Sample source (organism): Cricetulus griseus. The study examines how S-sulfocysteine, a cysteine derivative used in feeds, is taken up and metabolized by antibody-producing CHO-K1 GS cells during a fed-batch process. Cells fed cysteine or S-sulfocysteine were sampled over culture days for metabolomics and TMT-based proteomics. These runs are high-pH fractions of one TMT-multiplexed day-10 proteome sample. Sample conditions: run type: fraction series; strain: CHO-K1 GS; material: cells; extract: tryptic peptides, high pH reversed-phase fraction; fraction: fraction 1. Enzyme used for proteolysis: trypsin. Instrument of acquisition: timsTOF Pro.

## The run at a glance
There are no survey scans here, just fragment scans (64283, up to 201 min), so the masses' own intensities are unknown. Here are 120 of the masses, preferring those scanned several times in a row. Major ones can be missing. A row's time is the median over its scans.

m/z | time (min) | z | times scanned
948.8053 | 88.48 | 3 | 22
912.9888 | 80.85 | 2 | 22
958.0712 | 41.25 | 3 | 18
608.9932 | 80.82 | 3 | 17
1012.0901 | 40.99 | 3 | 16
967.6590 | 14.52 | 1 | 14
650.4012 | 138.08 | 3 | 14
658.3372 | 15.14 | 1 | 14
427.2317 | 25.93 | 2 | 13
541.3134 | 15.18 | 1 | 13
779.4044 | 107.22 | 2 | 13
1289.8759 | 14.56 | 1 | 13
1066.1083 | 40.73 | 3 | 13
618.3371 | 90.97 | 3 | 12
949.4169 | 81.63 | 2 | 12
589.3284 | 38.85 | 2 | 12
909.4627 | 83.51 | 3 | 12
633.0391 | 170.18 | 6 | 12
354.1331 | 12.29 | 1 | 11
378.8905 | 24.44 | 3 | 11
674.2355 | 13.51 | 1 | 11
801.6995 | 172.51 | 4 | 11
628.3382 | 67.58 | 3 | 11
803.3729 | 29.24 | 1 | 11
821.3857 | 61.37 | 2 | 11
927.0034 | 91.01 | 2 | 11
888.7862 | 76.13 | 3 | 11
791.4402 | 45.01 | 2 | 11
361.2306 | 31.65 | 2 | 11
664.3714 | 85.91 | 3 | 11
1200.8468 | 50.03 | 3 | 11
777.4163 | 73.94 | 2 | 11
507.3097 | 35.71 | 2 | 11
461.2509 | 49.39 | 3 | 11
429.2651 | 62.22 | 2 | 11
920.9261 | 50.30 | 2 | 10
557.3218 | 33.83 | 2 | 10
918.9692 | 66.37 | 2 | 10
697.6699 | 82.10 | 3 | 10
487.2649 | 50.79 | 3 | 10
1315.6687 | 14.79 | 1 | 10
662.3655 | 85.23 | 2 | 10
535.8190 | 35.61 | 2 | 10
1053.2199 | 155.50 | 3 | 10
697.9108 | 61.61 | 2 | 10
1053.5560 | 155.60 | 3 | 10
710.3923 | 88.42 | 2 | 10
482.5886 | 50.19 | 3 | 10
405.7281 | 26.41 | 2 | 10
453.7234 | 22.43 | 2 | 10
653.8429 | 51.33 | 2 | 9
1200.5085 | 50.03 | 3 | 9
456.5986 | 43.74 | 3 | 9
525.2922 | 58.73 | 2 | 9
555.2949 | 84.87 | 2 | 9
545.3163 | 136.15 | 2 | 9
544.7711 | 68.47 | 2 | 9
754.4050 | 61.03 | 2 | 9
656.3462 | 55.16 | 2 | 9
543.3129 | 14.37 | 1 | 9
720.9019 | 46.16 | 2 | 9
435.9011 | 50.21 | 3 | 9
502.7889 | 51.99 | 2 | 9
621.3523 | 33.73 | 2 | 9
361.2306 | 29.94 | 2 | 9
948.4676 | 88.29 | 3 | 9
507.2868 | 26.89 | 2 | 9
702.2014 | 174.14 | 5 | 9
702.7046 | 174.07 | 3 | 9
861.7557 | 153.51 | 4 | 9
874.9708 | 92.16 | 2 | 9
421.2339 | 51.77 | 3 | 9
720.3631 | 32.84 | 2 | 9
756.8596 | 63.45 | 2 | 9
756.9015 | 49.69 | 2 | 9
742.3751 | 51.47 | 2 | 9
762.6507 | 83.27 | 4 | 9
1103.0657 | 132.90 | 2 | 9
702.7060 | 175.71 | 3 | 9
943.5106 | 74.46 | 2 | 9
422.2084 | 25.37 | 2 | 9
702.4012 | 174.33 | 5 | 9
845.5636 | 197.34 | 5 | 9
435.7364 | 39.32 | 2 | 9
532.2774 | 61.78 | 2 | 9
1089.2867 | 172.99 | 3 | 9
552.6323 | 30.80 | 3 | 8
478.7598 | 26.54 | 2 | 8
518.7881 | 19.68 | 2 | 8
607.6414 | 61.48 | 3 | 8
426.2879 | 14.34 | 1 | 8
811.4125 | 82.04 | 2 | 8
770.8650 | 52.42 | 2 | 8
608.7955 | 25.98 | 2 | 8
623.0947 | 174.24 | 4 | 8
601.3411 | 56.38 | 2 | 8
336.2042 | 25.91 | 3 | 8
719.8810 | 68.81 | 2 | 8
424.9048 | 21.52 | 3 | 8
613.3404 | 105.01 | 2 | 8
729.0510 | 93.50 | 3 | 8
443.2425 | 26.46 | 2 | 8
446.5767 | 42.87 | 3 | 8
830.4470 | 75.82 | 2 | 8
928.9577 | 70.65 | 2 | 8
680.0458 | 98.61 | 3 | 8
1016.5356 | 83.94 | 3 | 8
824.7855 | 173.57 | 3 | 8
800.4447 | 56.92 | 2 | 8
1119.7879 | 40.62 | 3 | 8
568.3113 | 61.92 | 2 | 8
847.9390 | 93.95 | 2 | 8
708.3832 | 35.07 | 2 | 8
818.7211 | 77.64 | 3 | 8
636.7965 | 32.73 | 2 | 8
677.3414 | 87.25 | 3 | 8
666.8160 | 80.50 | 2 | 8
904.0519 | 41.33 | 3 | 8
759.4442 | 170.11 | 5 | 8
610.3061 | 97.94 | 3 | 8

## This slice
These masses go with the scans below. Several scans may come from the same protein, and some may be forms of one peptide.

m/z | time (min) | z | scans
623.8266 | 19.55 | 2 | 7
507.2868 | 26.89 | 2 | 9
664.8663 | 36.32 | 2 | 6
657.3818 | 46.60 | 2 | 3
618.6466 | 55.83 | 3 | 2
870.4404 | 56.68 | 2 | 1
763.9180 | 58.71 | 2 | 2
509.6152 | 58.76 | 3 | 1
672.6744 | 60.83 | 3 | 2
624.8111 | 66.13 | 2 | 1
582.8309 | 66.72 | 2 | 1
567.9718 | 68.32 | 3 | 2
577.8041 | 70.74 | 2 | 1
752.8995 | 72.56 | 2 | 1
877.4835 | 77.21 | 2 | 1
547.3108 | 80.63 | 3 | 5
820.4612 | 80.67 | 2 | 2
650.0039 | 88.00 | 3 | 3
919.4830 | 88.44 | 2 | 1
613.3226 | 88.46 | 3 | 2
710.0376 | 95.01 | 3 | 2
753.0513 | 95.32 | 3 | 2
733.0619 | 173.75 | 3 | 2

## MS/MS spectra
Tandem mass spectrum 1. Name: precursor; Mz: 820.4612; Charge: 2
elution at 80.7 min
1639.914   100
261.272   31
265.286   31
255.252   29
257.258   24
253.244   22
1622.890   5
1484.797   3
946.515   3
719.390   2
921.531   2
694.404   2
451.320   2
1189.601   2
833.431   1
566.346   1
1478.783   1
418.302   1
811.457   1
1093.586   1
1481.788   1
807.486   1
Identified fragments:
y1 +K[TMTpro]	451.320
y2 +D	566.346
y3 +Q	694.404
y4 +I	807.486
y5 +N	921.531
y7 +GD	1093.586
b1 +[TMTpro]-L	418.302
b4 +EGD	719.390
b5 +N	833.431
b6 +I	946.515
b8 +QD	1189.601
prec-18^2+	811.457
prec	1639.914
Best candidate: [TMTpro]-LEGDNIQDK[TMTpro]
Conf.: good
Source protein: Staphylococcal nuclease domain-containing protein (I79_003116, G3GZ85)

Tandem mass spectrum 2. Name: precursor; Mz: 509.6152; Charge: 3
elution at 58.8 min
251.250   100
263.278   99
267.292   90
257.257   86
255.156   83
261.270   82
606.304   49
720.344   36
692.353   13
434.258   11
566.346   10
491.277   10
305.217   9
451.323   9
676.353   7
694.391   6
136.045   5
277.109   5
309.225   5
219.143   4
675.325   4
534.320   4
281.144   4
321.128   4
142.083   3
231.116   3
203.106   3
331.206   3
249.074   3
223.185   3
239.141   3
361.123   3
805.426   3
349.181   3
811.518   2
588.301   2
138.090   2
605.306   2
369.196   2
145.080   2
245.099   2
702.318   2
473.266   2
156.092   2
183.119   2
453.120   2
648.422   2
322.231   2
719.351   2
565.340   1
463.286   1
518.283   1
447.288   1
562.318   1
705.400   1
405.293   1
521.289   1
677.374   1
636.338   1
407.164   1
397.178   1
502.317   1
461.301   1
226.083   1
Compared with scan 1, this peptide measures about 113.08 Da lighter. Shared peaks include scan 1's y1 and y2. Shifted by that mass: that scan's b4 to 606.304 (b3 here), b5 to 720.344 (b4 here).
Identified fragments:
y1 +K[TMTpro]	451.323
y2 +D	566.346
b1 +[TMTpro]-E	434.258
b2 +G	491.277
b3 +D	606.304
b4 +N	720.344
y3-17	677.374
b2-18	473.266
b3-18	588.301
a2	463.286
a4	692.353
Best candidate: [TMTpro]-EGDNIQDK[TMTpro]
Conf.: firm
Source protein: Staphylococcal nuclease domain-containing protein (I79_003116, G3GZ85)

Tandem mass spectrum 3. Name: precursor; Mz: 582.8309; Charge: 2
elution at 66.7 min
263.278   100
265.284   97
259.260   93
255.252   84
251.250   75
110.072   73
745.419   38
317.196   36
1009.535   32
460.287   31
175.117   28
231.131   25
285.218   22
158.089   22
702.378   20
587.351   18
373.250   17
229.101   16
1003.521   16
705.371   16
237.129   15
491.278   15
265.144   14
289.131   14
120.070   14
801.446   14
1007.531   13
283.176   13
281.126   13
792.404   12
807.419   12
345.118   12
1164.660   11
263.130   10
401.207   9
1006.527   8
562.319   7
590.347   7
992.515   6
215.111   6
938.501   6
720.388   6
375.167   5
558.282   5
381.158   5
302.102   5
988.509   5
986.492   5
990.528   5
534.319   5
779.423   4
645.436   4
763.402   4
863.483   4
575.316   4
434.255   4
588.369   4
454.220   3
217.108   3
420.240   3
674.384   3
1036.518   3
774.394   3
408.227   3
Identified fragments:
y1 +R	175.117
y3 +VV	373.250
y4 +S	460.287
y5 +D	575.316
y6 +V	674.384
y7 +A	745.419
b1 +[TMTpro]-D	420.240
b2 +A	491.278
b3 +V	590.347
b4 +D	705.371
b5 +S	792.404
b7 +VV	990.528
y5-17	558.282
b5-18	774.394
Best candidate: [TMTpro]-DAVDSVVR
Conf.: firm
Source protein: Staphylococcal nuclease domain-containing protein (I79_003116, G3GZ85)

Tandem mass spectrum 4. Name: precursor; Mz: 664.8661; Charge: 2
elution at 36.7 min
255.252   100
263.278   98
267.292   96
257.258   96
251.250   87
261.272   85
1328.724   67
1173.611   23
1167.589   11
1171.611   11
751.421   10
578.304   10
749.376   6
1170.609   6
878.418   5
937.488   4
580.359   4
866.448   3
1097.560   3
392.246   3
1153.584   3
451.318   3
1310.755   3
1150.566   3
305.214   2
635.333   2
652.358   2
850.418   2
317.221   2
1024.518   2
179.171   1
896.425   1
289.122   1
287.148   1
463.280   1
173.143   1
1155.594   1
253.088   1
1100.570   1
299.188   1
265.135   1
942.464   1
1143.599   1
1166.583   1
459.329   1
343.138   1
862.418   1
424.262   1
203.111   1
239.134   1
Identified fragments:
y1 +K[TMTpro]	451.318
y2 +E	580.359
y4 +GN	751.421
y5 +D	866.448
y6 +A	937.488
b1 +[TMTpro]-S	392.246
b2 +A	463.280
b3 +D	578.304
b4 +G	635.333
b5 +N	749.376
b6 +E	878.418
a6	850.418
prec	1328.724
whole tag	305.214
Best candidate: [TMTpro]-SADGNEK[TMTpro]
Conf.: good
Source protein: 14-3-3 protein gamma isoform X2 (LOC100770325, A0A3L7HLS7)

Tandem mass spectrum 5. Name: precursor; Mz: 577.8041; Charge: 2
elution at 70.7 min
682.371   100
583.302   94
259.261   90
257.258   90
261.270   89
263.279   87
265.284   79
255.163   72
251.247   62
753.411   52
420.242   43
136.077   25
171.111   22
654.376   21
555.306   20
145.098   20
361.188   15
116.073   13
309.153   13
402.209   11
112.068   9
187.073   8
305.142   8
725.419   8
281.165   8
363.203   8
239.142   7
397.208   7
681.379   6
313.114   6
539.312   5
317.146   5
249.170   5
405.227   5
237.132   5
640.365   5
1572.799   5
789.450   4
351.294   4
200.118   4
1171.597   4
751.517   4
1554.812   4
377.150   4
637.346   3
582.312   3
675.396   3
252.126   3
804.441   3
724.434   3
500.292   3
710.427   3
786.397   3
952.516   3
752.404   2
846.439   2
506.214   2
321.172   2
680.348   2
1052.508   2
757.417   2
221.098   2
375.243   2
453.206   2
Identified fragments:
y3 +TAN	305.142
b1 +[TMTpro]-D	420.242
b2 +Y	583.302
b3 +V	682.371
b4 +A	753.411
y2-17	187.073
a2	555.306
a3	654.376
imm(Y)	136.077
Best candidate: [TMTpro]-DYVAPTAN
Conf.: good
Source protein: Staphylococcal nuclease domain-containing protein (I79_003116, G3GZ85)

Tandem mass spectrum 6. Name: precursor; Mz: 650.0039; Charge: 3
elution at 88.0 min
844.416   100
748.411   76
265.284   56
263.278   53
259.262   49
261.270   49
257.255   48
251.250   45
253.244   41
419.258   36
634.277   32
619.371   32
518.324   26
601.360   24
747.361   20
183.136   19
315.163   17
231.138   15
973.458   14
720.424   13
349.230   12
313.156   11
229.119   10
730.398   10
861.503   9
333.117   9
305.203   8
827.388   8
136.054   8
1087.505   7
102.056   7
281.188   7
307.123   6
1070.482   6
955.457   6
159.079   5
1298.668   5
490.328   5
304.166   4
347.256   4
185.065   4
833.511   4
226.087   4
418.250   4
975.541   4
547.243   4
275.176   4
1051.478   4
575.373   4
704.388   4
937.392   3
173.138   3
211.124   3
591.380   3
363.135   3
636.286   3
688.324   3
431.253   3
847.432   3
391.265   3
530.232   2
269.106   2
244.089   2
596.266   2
Identified fragments:
y2 +ER	304.166
y4 +NE	547.243
y5 +S	634.277
y6 +L	747.361
y7 +P	844.416
y8 +E	973.458
y9 +N	1087.505
b1 +[TMTpro]-N	419.258
b2 +V	518.324
b3 +T	619.371
b4 +E	748.411
b5 +L	861.503
b6 +N	975.541
y7-17	827.388
y8-18	955.457
y9-17	1070.482
b3-18	601.360
b4-18	730.398
a1	391.265
a2	490.328
a3	591.380
a4	720.424
LSN internal	315.163
imm(E)	102.056
Best candidate: [TMTpro]-NVTELNEPLSNEER
Conf.: firm
Source protein: 14-3-3 protein gamma isoform X2 (LOC100770325, A0A3L7HLS7)

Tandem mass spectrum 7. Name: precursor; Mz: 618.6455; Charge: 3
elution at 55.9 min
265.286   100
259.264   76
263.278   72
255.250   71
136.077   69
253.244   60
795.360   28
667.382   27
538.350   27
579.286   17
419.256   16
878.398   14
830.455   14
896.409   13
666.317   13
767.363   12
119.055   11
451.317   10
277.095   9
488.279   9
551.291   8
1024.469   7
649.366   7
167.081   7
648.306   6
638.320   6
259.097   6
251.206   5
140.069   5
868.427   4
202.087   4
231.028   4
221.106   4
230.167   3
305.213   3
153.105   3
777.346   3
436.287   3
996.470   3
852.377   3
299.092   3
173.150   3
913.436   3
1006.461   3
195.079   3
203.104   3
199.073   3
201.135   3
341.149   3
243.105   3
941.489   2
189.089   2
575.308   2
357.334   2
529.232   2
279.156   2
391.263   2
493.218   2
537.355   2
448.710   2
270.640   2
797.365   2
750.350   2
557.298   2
Identified fragments:
y1 +K[TMTpro]	451.317
y2 +S	538.350
y4 +YE	830.455
y8^2+	638.320
b1 +[TMTpro]-N	419.256
b2 +C[Carbamidomethyl]	579.286
b3 +S	666.317
b4 +E	795.360
b5 +T	896.409
b6 +Q	1024.469
y5-17	941.489
b3-18	648.306
b4-18	777.346
b5-18	878.398
b6-18	1006.461
a1	391.263
a2	551.291
a4	767.363
a6	996.470
imm(Y)	136.077
whole tag	305.213
Best candidate: [TMTpro]-NC[Carbamidomethyl]SETQYESK[TMTpro]
Conf.: firm
Source protein: 14-3-3 protein gamma isoform X2 (LOC100770325, A0A3L7HLS7)

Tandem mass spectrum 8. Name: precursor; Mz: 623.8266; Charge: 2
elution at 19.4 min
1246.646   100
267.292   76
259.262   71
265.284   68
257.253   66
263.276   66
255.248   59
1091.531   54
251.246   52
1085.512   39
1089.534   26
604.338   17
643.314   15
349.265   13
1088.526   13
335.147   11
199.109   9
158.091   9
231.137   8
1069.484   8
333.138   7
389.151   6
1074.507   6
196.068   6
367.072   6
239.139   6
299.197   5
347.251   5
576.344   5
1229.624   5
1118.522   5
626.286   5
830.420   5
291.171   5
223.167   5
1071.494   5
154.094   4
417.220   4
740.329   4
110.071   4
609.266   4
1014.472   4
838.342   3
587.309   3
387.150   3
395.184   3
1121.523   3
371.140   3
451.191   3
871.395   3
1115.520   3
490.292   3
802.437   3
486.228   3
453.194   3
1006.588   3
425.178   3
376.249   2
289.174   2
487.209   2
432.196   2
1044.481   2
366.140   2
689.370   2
Identified fragments:
y3 +QNR	417.220
y5 +PE	643.314
y7 +NN	871.395
b1 +[TMTpro]-A	376.249
b2 +N	490.292
b3 +N	604.338
b5 +PE	830.420
y1-17	158.091
y5-17	626.286
y6-17	740.329
b3-17	587.309
a3	576.344
a5	802.437
prec	1246.646
Best candidate: [TMTpro]-ANNPEQNR
Conf.: good
Source protein: Staphylococcal nuclease domain-containing protein (I79_003116, G3GZ85)

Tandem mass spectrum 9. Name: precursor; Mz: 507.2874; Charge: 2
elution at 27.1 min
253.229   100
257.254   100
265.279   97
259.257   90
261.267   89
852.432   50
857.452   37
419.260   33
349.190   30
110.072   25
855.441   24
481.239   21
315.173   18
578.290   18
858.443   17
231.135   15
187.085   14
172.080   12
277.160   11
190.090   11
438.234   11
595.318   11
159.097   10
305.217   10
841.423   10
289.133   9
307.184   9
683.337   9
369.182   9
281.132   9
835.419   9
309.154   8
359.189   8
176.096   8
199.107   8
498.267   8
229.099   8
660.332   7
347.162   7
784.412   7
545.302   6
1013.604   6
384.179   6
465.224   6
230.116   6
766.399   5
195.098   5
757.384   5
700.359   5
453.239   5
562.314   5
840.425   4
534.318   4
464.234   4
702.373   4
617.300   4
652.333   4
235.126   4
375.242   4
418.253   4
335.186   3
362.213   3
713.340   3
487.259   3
Identified fragments:
y4	498.267
y5 +P	595.318
y6 +G	652.333
b2 +[TMTpro]-GG	419.260
y4-17	481.239
y5-17	578.290
whole tag	305.217
Best candidate: [TMTpro]-GGPPPER
Conf.: good
Source protein: Staphylococcal nuclease domain-containing protein (I79_003116, G3GZ85)

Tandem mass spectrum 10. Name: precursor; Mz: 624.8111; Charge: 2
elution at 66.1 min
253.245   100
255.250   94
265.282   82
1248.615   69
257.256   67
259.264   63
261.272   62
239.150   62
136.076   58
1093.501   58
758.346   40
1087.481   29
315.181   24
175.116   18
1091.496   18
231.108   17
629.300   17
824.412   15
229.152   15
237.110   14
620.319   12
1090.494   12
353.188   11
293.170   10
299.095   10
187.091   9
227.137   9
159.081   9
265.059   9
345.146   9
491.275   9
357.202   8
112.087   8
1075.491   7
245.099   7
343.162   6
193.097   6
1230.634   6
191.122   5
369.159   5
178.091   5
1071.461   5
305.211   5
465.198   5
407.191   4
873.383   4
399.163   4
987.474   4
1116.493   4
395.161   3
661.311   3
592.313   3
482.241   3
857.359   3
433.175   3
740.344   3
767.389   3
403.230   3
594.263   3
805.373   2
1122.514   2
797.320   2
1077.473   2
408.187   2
Identified fragments:
y1 +R	175.116
y4 +GYS	482.241
y5 +F	629.300
y6 +E	758.346
y7 +D	873.383
b2 +[TMTpro]-AD	491.275
b3 +E	620.319
b4 +F	767.389
b5 +G	824.412
b6 +Y	987.474
y3-17	408.187
y6-18	740.344
prec	1248.615
imm(R-17)	112.087
imm(Y)	136.076
Best candidate: [TMTpro]-ADEFGYSR
Conf.: good
Source protein: Staphylococcal nuclease domain-containing protein (I79_003116, G3GZ85)

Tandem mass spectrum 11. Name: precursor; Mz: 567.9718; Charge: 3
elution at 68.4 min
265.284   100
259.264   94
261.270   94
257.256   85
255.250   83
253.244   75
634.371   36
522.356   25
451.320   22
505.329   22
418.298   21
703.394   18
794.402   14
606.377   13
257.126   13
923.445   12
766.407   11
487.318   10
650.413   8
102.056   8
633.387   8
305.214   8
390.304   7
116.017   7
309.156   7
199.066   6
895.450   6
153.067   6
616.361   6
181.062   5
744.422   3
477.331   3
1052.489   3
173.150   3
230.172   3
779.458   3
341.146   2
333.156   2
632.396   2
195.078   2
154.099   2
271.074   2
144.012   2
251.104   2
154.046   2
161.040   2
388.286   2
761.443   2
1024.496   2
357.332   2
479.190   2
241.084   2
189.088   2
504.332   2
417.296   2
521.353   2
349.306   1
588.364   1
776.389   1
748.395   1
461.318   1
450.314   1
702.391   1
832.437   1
Identified fragments:
y1 +K[TMTpro]	451.320
y2 +A	522.356
y3 +Q	650.413
y4 +E	779.458
b1 +[TMTpro]-L	418.298
b2 +S	505.329
b3 +E	634.371
b4 +C[Carbamidomethyl]	794.402
b5 +E	923.445
b6 +E	1052.489
y3-17	633.387
y4-18	761.443
b2-18	487.318
b3-18	616.361
b4-18	776.389
a1	390.304
a2	477.331
a3	606.377
a4	766.407
a5	895.450
a6	1024.496
imm(E)	102.056
whole tag	305.214
Best candidate: [TMTpro]-LSEC[Carbamidomethyl]EEQAK[TMTpro]
Conf.: firm
Source protein: Staphylococcal nuclease domain-containing protein (I79_003116, G3GZ85)

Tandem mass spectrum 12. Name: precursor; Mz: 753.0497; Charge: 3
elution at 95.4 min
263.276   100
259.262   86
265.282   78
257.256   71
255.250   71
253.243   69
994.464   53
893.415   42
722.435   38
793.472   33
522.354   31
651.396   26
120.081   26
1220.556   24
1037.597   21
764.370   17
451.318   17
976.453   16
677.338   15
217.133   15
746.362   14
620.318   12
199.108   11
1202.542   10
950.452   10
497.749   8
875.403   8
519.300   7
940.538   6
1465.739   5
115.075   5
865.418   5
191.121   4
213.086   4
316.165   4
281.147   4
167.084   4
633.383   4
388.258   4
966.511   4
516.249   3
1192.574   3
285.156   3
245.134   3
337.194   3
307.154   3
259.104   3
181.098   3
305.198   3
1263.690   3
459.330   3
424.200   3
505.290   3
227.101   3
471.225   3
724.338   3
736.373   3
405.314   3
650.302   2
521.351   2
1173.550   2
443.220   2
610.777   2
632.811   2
Identified fragments:
y1 +K[TMTpro]	451.318
y2 +A	522.354
y3 +E	651.396
y4 +A	722.435
y5 +A	793.472
y6 +F	940.538
y7 +P	1037.597
y7^2+	519.300
y9 +PE	1263.690
b2 +[TMTpro]-EA	505.290
b3 +D	620.318
b4 +G	677.338
b5 +S	764.370
b6 +E	893.415
b7 +T	994.464
b9 +PE	1220.556
y3-18	633.383
b5-18	746.362
b6-18	875.403
b7-18	976.453
b9-18	1202.542
a5	736.373
a6	865.418
TP-18 internal	181.098
TP internal	199.108
PE internal	227.101
PFA internal	316.165
PEPF internal	471.225
imm(F)	120.081
Best candidate: [TMTpro]-EADGSETPEPFAAEAK[TMTpro]
Conf.: firm
Source protein: Staphylococcal nuclease domain-containing protein (I79_003116, G3GZ85)

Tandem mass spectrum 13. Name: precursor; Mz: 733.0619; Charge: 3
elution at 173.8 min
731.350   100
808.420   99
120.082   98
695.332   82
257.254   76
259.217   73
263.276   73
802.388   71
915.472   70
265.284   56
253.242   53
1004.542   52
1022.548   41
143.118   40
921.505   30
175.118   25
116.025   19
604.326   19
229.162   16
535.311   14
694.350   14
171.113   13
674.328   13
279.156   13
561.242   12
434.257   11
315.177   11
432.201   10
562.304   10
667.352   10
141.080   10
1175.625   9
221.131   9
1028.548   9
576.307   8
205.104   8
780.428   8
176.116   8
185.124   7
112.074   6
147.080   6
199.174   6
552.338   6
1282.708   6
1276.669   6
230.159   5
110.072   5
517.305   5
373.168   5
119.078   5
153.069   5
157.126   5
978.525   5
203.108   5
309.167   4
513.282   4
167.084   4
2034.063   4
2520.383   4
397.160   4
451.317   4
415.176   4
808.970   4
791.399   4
Identified fragments:
y1 +R	175.118
y3 +C[Carbamidomethyl]P	432.201
y4 +E	561.242
y5 +I	674.328
y6 +G	731.350
y7 +A	802.388
y8 +L	915.472
y9 +L	1028.548
y10 +F	1175.625
y11 +T	1276.669
b1 +[TMTpro]-E	434.257
b2 +T	535.311
b3 +C[Carbamidomethyl]	695.332
b4 +L	808.420
b5 +I	921.505
b6 +T	1022.548
b8 +FL	1282.708
y3-17	415.176
b6-18	1004.542
a4	780.428
GI-28 internal	143.118
GI internal	171.113
imm(F)	120.082
Best candidate: [TMTpro]-ETC[Carbamidomethyl]LITFLLAGIEC[Carbamidomethyl]PR
Conf.: firm
Source protein: Staphylococcal nuclease domain-containing protein (I79_003116, G3GZ85)

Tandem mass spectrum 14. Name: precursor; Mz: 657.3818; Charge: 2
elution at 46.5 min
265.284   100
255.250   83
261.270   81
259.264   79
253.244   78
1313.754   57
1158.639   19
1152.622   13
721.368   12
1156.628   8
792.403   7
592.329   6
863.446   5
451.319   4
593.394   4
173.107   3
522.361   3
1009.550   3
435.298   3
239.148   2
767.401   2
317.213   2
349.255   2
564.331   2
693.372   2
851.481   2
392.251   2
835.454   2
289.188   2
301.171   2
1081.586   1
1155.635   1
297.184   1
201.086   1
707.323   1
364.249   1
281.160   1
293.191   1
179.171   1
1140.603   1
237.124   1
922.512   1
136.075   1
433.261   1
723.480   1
Identified fragments:
y1 +K[TMTpro]	451.319
y2 +A	522.361
y3 +A	593.394
y5 +EE	851.481
y6 +A	922.512
b1 +[TMTpro]-S	392.251
b3 +AE	592.329
b4 +E	721.368
b5 +A	792.403
b6 +A	863.446
a1	364.249
a3	564.331
a4	693.372
a6	835.454
prec	1313.754
Best candidate: [TMTpro]-SAEEAAK[TMTpro]
Conf.: fair
Lower-ranked matches: [TMTpro]-SEAEAAK[TMTpro] (speculative)
Source protein: Staphylococcal nuclease domain-containing protein (I79_003116, G3GZ85), if the peptide is right

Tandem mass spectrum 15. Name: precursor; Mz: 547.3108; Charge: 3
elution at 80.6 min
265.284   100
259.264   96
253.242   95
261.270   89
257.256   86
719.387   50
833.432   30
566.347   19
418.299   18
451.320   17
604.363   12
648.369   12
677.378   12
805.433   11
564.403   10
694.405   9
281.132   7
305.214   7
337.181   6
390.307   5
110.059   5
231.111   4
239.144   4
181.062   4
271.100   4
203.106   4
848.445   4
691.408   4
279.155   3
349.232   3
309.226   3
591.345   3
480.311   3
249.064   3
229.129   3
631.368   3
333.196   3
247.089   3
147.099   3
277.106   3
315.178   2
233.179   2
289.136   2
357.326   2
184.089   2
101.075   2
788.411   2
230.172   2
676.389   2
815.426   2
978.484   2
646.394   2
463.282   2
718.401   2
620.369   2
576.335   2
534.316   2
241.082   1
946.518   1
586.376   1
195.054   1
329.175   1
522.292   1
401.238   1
The same neutral mass as scan 1, at another charge and at about the same time. Shared peaks include scan 1's b1, b4, b5, b6, y1, y2 and y3.
Identified fragments:
y1 +K[TMTpro]	451.320
y2 +D	566.347
y3 +Q	694.405
b1 +[TMTpro]-L	418.299
b3 +EG	604.363
b4 +D	719.387
b5 +N	833.432
b6 +I	946.518
y3-18	676.389
y3-17	677.378
b5-18	815.426
a1	390.307
a5	805.433
whole tag	305.214
Best candidate: [TMTpro]-LEGDNIQDK[TMTpro]
Conf.: firm
Source protein: Staphylococcal nuclease domain-containing protein (I79_003116, G3GZ85)

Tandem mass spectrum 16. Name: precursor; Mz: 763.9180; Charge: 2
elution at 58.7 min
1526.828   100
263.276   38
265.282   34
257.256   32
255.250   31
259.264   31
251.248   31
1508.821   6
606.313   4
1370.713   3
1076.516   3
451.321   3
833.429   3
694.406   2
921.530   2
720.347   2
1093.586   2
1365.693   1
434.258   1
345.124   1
The same neutral mass as scan 2, in a different charge state and at about the same time. Recurring here: that scan's b1, b3, b4 and y1.
Identified fragments:
y1 +K[TMTpro]	451.321
y3 +QD	694.406
y5 +NI	921.530
y7 +GD	1093.586
b1 +[TMTpro]-E	434.258
b3 +GD	606.313
b4 +N	720.347
b5 +I	833.429
b7 +QD	1076.516
prec	1526.828
Best candidate: [TMTpro]-EGDNIQDK[TMTpro]
Conf.: fair
Source protein: Staphylococcal nuclease domain-containing protein (I79_003116, G3GZ85), if the peptide is right

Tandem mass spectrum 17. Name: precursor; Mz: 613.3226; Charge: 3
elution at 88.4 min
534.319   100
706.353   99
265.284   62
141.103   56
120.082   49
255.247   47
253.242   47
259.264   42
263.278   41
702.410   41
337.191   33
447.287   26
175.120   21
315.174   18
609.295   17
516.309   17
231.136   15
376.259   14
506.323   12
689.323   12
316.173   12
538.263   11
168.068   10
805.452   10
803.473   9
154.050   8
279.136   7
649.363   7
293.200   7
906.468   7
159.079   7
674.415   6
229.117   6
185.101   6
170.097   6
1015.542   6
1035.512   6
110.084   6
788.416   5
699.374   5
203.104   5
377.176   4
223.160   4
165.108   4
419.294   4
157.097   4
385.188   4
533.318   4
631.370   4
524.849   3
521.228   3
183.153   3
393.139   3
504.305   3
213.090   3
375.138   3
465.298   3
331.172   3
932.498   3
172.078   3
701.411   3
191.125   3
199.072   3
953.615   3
Identified fragments:
y1 +R	175.120
y4 +FSE	538.263
y5 +A	609.295
y6 +P	706.353
y8 +TV	906.468
y9 +E	1035.512
b1 +[TMTpro]-A	376.259
b2 +A	447.287
b3 +S	534.319
b4 +P	631.370
b5 +A	702.410
b6 +T	803.473
b7 +E	932.498
y4-17	521.228
y6-17	689.323
b3-18	516.309
b8-18	1015.542
a2	419.294
a3	506.323
a5	674.415
imm(F)	120.082
Best candidate: [TMTpro]-AASPATETVPAFSER
Conf.: firm
Source protein: Staphylococcal nuclease domain-containing protein (I79_003116, G3GZ85)

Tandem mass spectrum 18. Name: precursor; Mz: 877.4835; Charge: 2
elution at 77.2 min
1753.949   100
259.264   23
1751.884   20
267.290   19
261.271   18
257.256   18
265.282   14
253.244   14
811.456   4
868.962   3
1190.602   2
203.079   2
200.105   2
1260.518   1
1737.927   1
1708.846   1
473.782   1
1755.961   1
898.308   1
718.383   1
Identified fragments:
b9^2+	811.456
y8-17	1190.602
prec-17^2+	868.962
prec	1753.949
Best candidate: [TMTpro]-LEGDNIQDK[TMTpro]N
Conf.: tentative
Source protein: Staphylococcal nuclease domain-containing protein (I79_003116, G3GZ85), if the peptide is right

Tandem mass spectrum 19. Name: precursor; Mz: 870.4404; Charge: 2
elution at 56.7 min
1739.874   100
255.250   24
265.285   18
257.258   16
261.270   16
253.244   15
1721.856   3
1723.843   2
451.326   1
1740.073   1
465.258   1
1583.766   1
Identified fragments:
y1 +K[TMTpro]	451.326
prec	1739.874
Best candidate: [TMTpro]-C[Carbamidomethyl]SETQYESK[TMTpro]
Conf.: tentative
Source protein: 14-3-3 protein gamma isoform X2 (LOC100770325, A0A3L7HLS7), if the peptide is right

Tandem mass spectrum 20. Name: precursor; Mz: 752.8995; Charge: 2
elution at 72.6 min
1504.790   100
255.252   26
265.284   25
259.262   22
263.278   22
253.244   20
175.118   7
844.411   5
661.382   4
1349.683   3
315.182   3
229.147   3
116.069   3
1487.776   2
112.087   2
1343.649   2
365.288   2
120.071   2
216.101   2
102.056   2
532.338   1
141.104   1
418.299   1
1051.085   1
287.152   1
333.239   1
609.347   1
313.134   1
Relative to scan 6, this peptide measures about 443.21 Da lighter. Shared peaks include that scan's y7. Shifted by that mass: scan 6's b5 to 418.299 (b1 here), b6 to 532.338 (b2 here).
Identified fragments:
y1 +R	175.118
y7	844.411
b1 +[TMTpro]-L	418.299
b2 +N	532.338
b3 +E	661.382
prec	1504.790
imm(E)	102.056
imm(R-17)	112.087
Best candidate: [TMTpro]-LNEPLSNEER
Conf.: fair
Source protein: 14-3-3 protein gamma isoform X2 (LOC100770325, A0A3L7HLS7), if the peptide is right

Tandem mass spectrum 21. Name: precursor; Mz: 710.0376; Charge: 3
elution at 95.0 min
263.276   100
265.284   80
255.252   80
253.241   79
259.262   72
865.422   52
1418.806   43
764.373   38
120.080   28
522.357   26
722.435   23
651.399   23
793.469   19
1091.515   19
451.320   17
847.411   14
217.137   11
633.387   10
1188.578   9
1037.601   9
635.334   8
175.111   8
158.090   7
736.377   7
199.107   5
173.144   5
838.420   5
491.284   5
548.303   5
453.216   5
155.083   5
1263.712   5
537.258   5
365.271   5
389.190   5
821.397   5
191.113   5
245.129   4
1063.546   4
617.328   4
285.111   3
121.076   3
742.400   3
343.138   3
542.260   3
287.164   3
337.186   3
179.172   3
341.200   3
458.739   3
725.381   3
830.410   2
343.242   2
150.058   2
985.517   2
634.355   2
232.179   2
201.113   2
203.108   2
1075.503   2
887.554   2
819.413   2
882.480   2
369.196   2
Compared with scan 12, the neutral mass is about 129.04 Da lighter. The peaks in common include scan 12's y1, y2, y3, y4, y5, y7 and y9. Shifted by that mass: scan 12's b3 to 491.284 (b2 here), b4 to 548.303 (b3 here), b5 to 635.334 (b4 here), b6 to 764.373 (b5 here), b7 to 865.422 (b6 here).
Identified fragments:
y1 +K[TMTpro]	451.320
y2 +A	522.357
y3 +E	651.399
y4 +A	722.435
y5 +A	793.469
y7 +PF	1037.601
y9 +PE	1263.712
y13^2+	819.413
b2 +[TMTpro]-AD	491.284
b3 +G	548.303
b4 +S	635.334
b5 +E	764.373
b6 +T	865.422
b8 +PE	1091.515
b9 +P	1188.578
y3-18	633.387
b4-18	617.328
b6-18	847.411
a5	736.377
PEPFA internal	542.260
imm(F)	120.080
Best candidate: [TMTpro]-ADGSETPEPFAAEAK[TMTpro]
Conf.: firm
Source protein: Staphylococcal nuclease domain-containing protein (I79_003116, G3GZ85)

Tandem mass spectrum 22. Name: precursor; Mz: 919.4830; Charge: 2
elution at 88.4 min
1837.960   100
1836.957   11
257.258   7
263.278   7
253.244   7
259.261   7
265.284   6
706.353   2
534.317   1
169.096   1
Identified fragments:
y6	706.353
b3 +[TMTpro]-AAS	534.317
prec	1837.960
Best candidate: [TMTpro]-AASPATETVPAFSER
Conf.: tentative
Source protein: Staphylococcal nuclease domain-containing protein (I79_003116, G3GZ85), if the peptide is right

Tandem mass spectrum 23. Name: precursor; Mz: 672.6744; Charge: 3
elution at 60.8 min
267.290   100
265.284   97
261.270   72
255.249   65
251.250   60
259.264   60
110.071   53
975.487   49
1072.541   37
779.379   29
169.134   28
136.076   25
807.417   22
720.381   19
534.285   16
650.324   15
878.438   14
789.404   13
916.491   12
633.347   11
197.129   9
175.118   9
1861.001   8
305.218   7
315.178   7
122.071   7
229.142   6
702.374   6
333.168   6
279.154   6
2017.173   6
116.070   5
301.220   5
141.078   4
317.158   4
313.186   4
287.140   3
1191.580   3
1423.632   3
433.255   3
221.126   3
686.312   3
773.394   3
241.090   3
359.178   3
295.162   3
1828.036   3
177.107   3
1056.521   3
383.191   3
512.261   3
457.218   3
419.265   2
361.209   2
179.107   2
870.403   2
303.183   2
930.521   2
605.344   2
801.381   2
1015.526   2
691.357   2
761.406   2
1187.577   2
Identified fragments:
y1 +R	175.118
y6	650.324
y7 +E	779.379
y8 +V	878.438
y9 +P	975.487
y10 +P	1072.541
b2 +[TMTpro]-ND	534.285
b3 +V	633.347
b4 +S	720.381
b5 +S	807.417
y6-17^2+	317.158
y11-18	1191.580
b4-18	702.374
b5-18	789.404
b7-18^2+	512.261
PVEG internal	383.191
imm(H)	110.071
imm(Y)	136.076
Best candidate: [TMTpro]-NDVSSHPPVEGSYAPR
Conf.: firm
Source protein: Staphylococcal nuclease domain-containing protein (I79_003116, G3GZ85)

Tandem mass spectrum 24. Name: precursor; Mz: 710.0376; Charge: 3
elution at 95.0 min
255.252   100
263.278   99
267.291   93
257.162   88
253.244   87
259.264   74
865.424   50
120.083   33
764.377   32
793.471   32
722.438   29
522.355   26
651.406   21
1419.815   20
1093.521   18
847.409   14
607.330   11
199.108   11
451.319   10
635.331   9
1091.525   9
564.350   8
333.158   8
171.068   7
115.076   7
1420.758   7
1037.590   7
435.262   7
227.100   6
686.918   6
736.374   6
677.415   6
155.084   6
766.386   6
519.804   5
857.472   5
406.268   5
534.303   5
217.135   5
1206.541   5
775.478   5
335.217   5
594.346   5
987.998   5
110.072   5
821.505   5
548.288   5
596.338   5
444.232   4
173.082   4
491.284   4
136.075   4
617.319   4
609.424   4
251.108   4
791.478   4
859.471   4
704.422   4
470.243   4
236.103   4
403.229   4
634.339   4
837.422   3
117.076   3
Same precursor as scan 21 and at about the same time. The peaks in common include that scan's b6, b8, y1, y2, y3, y4, y5 and y7.
Identified fragments:
y1 +K[TMTpro]	451.319
y2 +A	522.355
y3 +E	651.406
y4 +A	722.438
y5 +A	793.471
y7 +PF	1037.590
b2 +[TMTpro]-AD	491.284
b4 +GS	635.331
b5 +E	764.377
b6 +T	865.424
b8 +PE	1091.525
y4-18	704.422
y5-18	775.478
b4-18	617.319
b6-18	847.409
imm(F)	120.083
Best candidate: [TMTpro]-ADGSETPEPFAAEAK[TMTpro]
Conf.: firm
Source protein: Staphylococcal nuclease domain-containing protein (I79_003116, G3GZ85)

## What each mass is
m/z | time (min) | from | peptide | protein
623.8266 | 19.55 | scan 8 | [TMTpro]-ANNPEQNR | Staphylococcal nuclease domain-containing protein (G3GZ85)
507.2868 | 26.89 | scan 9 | [TMTpro]-GGPPPER | Staphylococcal nuclease domain-containing protein (G3GZ85)
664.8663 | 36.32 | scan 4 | [TMTpro]-SADGNEK[TMTpro] | 14-3-3 protein gamma isoform X2 (A0A3L7HLS7)
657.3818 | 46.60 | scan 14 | [TMTpro]-SAEEAAK[TMTpro] (uncertain) | Staphylococcal nuclease domain-containing protein (G3GZ85), if the peptide is right
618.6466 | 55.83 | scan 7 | [TMTpro]-NC[Carbamidomethyl]SETQYESK[TMTpro] | 14-3-3 protein gamma isoform X2 (A0A3L7HLS7)
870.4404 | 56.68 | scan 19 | [TMTpro]-C[Carbamidomethyl]SETQYESK[TMTpro] (uncertain) | 14-3-3 protein gamma isoform X2 (A0A3L7HLS7), if the peptide is right
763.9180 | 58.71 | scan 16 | [TMTpro]-EGDNIQDK[TMTpro] (uncertain) | Staphylococcal nuclease domain-containing protein (G3GZ85), if the peptide is right
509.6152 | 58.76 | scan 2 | [TMTpro]-EGDNIQDK[TMTpro] | Staphylococcal nuclease domain-containing protein (G3GZ85)
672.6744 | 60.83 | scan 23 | [TMTpro]-NDVSSHPPVEGSYAPR | Staphylococcal nuclease domain-containing protein (G3GZ85)
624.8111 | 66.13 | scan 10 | [TMTpro]-ADEFGYSR | Staphylococcal nuclease domain-containing protein (G3GZ85)
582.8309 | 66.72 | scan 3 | [TMTpro]-DAVDSVVR | Staphylococcal nuclease domain-containing protein (G3GZ85)
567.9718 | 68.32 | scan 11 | [TMTpro]-LSEC[Carbamidomethyl]EEQAK[TMTpro] | Staphylococcal nuclease domain-containing protein (G3GZ85)
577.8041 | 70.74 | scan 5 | [TMTpro]-DYVAPTAN | Staphylococcal nuclease domain-containing protein (G3GZ85)
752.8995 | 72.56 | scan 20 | [TMTpro]-LNEPLSNEER (uncertain) | 14-3-3 protein gamma isoform X2 (A0A3L7HLS7), if the peptide is right
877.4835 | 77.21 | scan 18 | [TMTpro]-LEGDNIQDK[TMTpro]N (uncertain) | Staphylococcal nuclease domain-containing protein (G3GZ85), if the peptide is right
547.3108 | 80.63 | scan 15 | [TMTpro]-LEGDNIQDK[TMTpro] | Staphylococcal nuclease domain-containing protein (G3GZ85)
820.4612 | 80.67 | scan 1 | [TMTpro]-LEGDNIQDK[TMTpro] | Staphylococcal nuclease domain-containing protein (G3GZ85)
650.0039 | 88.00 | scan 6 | [TMTpro]-NVTELNEPLSNEER | 14-3-3 protein gamma isoform X2 (A0A3L7HLS7)
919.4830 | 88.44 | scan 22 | [TMTpro]-AASPATETVPAFSER (uncertain) | Staphylococcal nuclease domain-containing protein (G3GZ85), if the peptide is right
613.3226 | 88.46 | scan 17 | [TMTpro]-AASPATETVPAFSER | Staphylococcal nuclease domain-containing protein (G3GZ85)
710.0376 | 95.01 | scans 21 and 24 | [TMTpro]-ADGSETPEPFAAEAK[TMTpro] | Staphylococcal nuclease domain-containing protein (G3GZ85)
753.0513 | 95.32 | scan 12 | [TMTpro]-EADGSETPEPFAAEAK[TMTpro] | Staphylococcal nuclease domain-containing protein (G3GZ85)
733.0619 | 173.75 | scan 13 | [TMTpro]-ETC[Carbamidomethyl]LITFLLAGIEC[Carbamidomethyl]PR | Staphylococcal nuclease domain-containing protein (G3GZ85)

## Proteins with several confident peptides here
- Scans 1, 2, 3, 5, 8, 9, 10, 11, 12, 13, 15, 17, 21, 23 and 24: 13 peptides of Staphylococcal nuclease domain-containing protein (I79_003116, G3GZ85). These scans cover residues 17-23, 117-133, 210-225, 304-311, 354-362, 400-414, 523-538, 692-707, 788-795 and 879-886 of its 886 residues. Scans 14, 16, 18 and 22 may belong here too.
- Scans 4, 6 and 7: 3 peptides of 14-3-3 protein gamma isoform X2 (LOC100770325, A0A3L7HLS7). These scans cover residues 29-42, 71-77 and 111-120 of its 247 residues. Scans 19 and 20 may belong here too.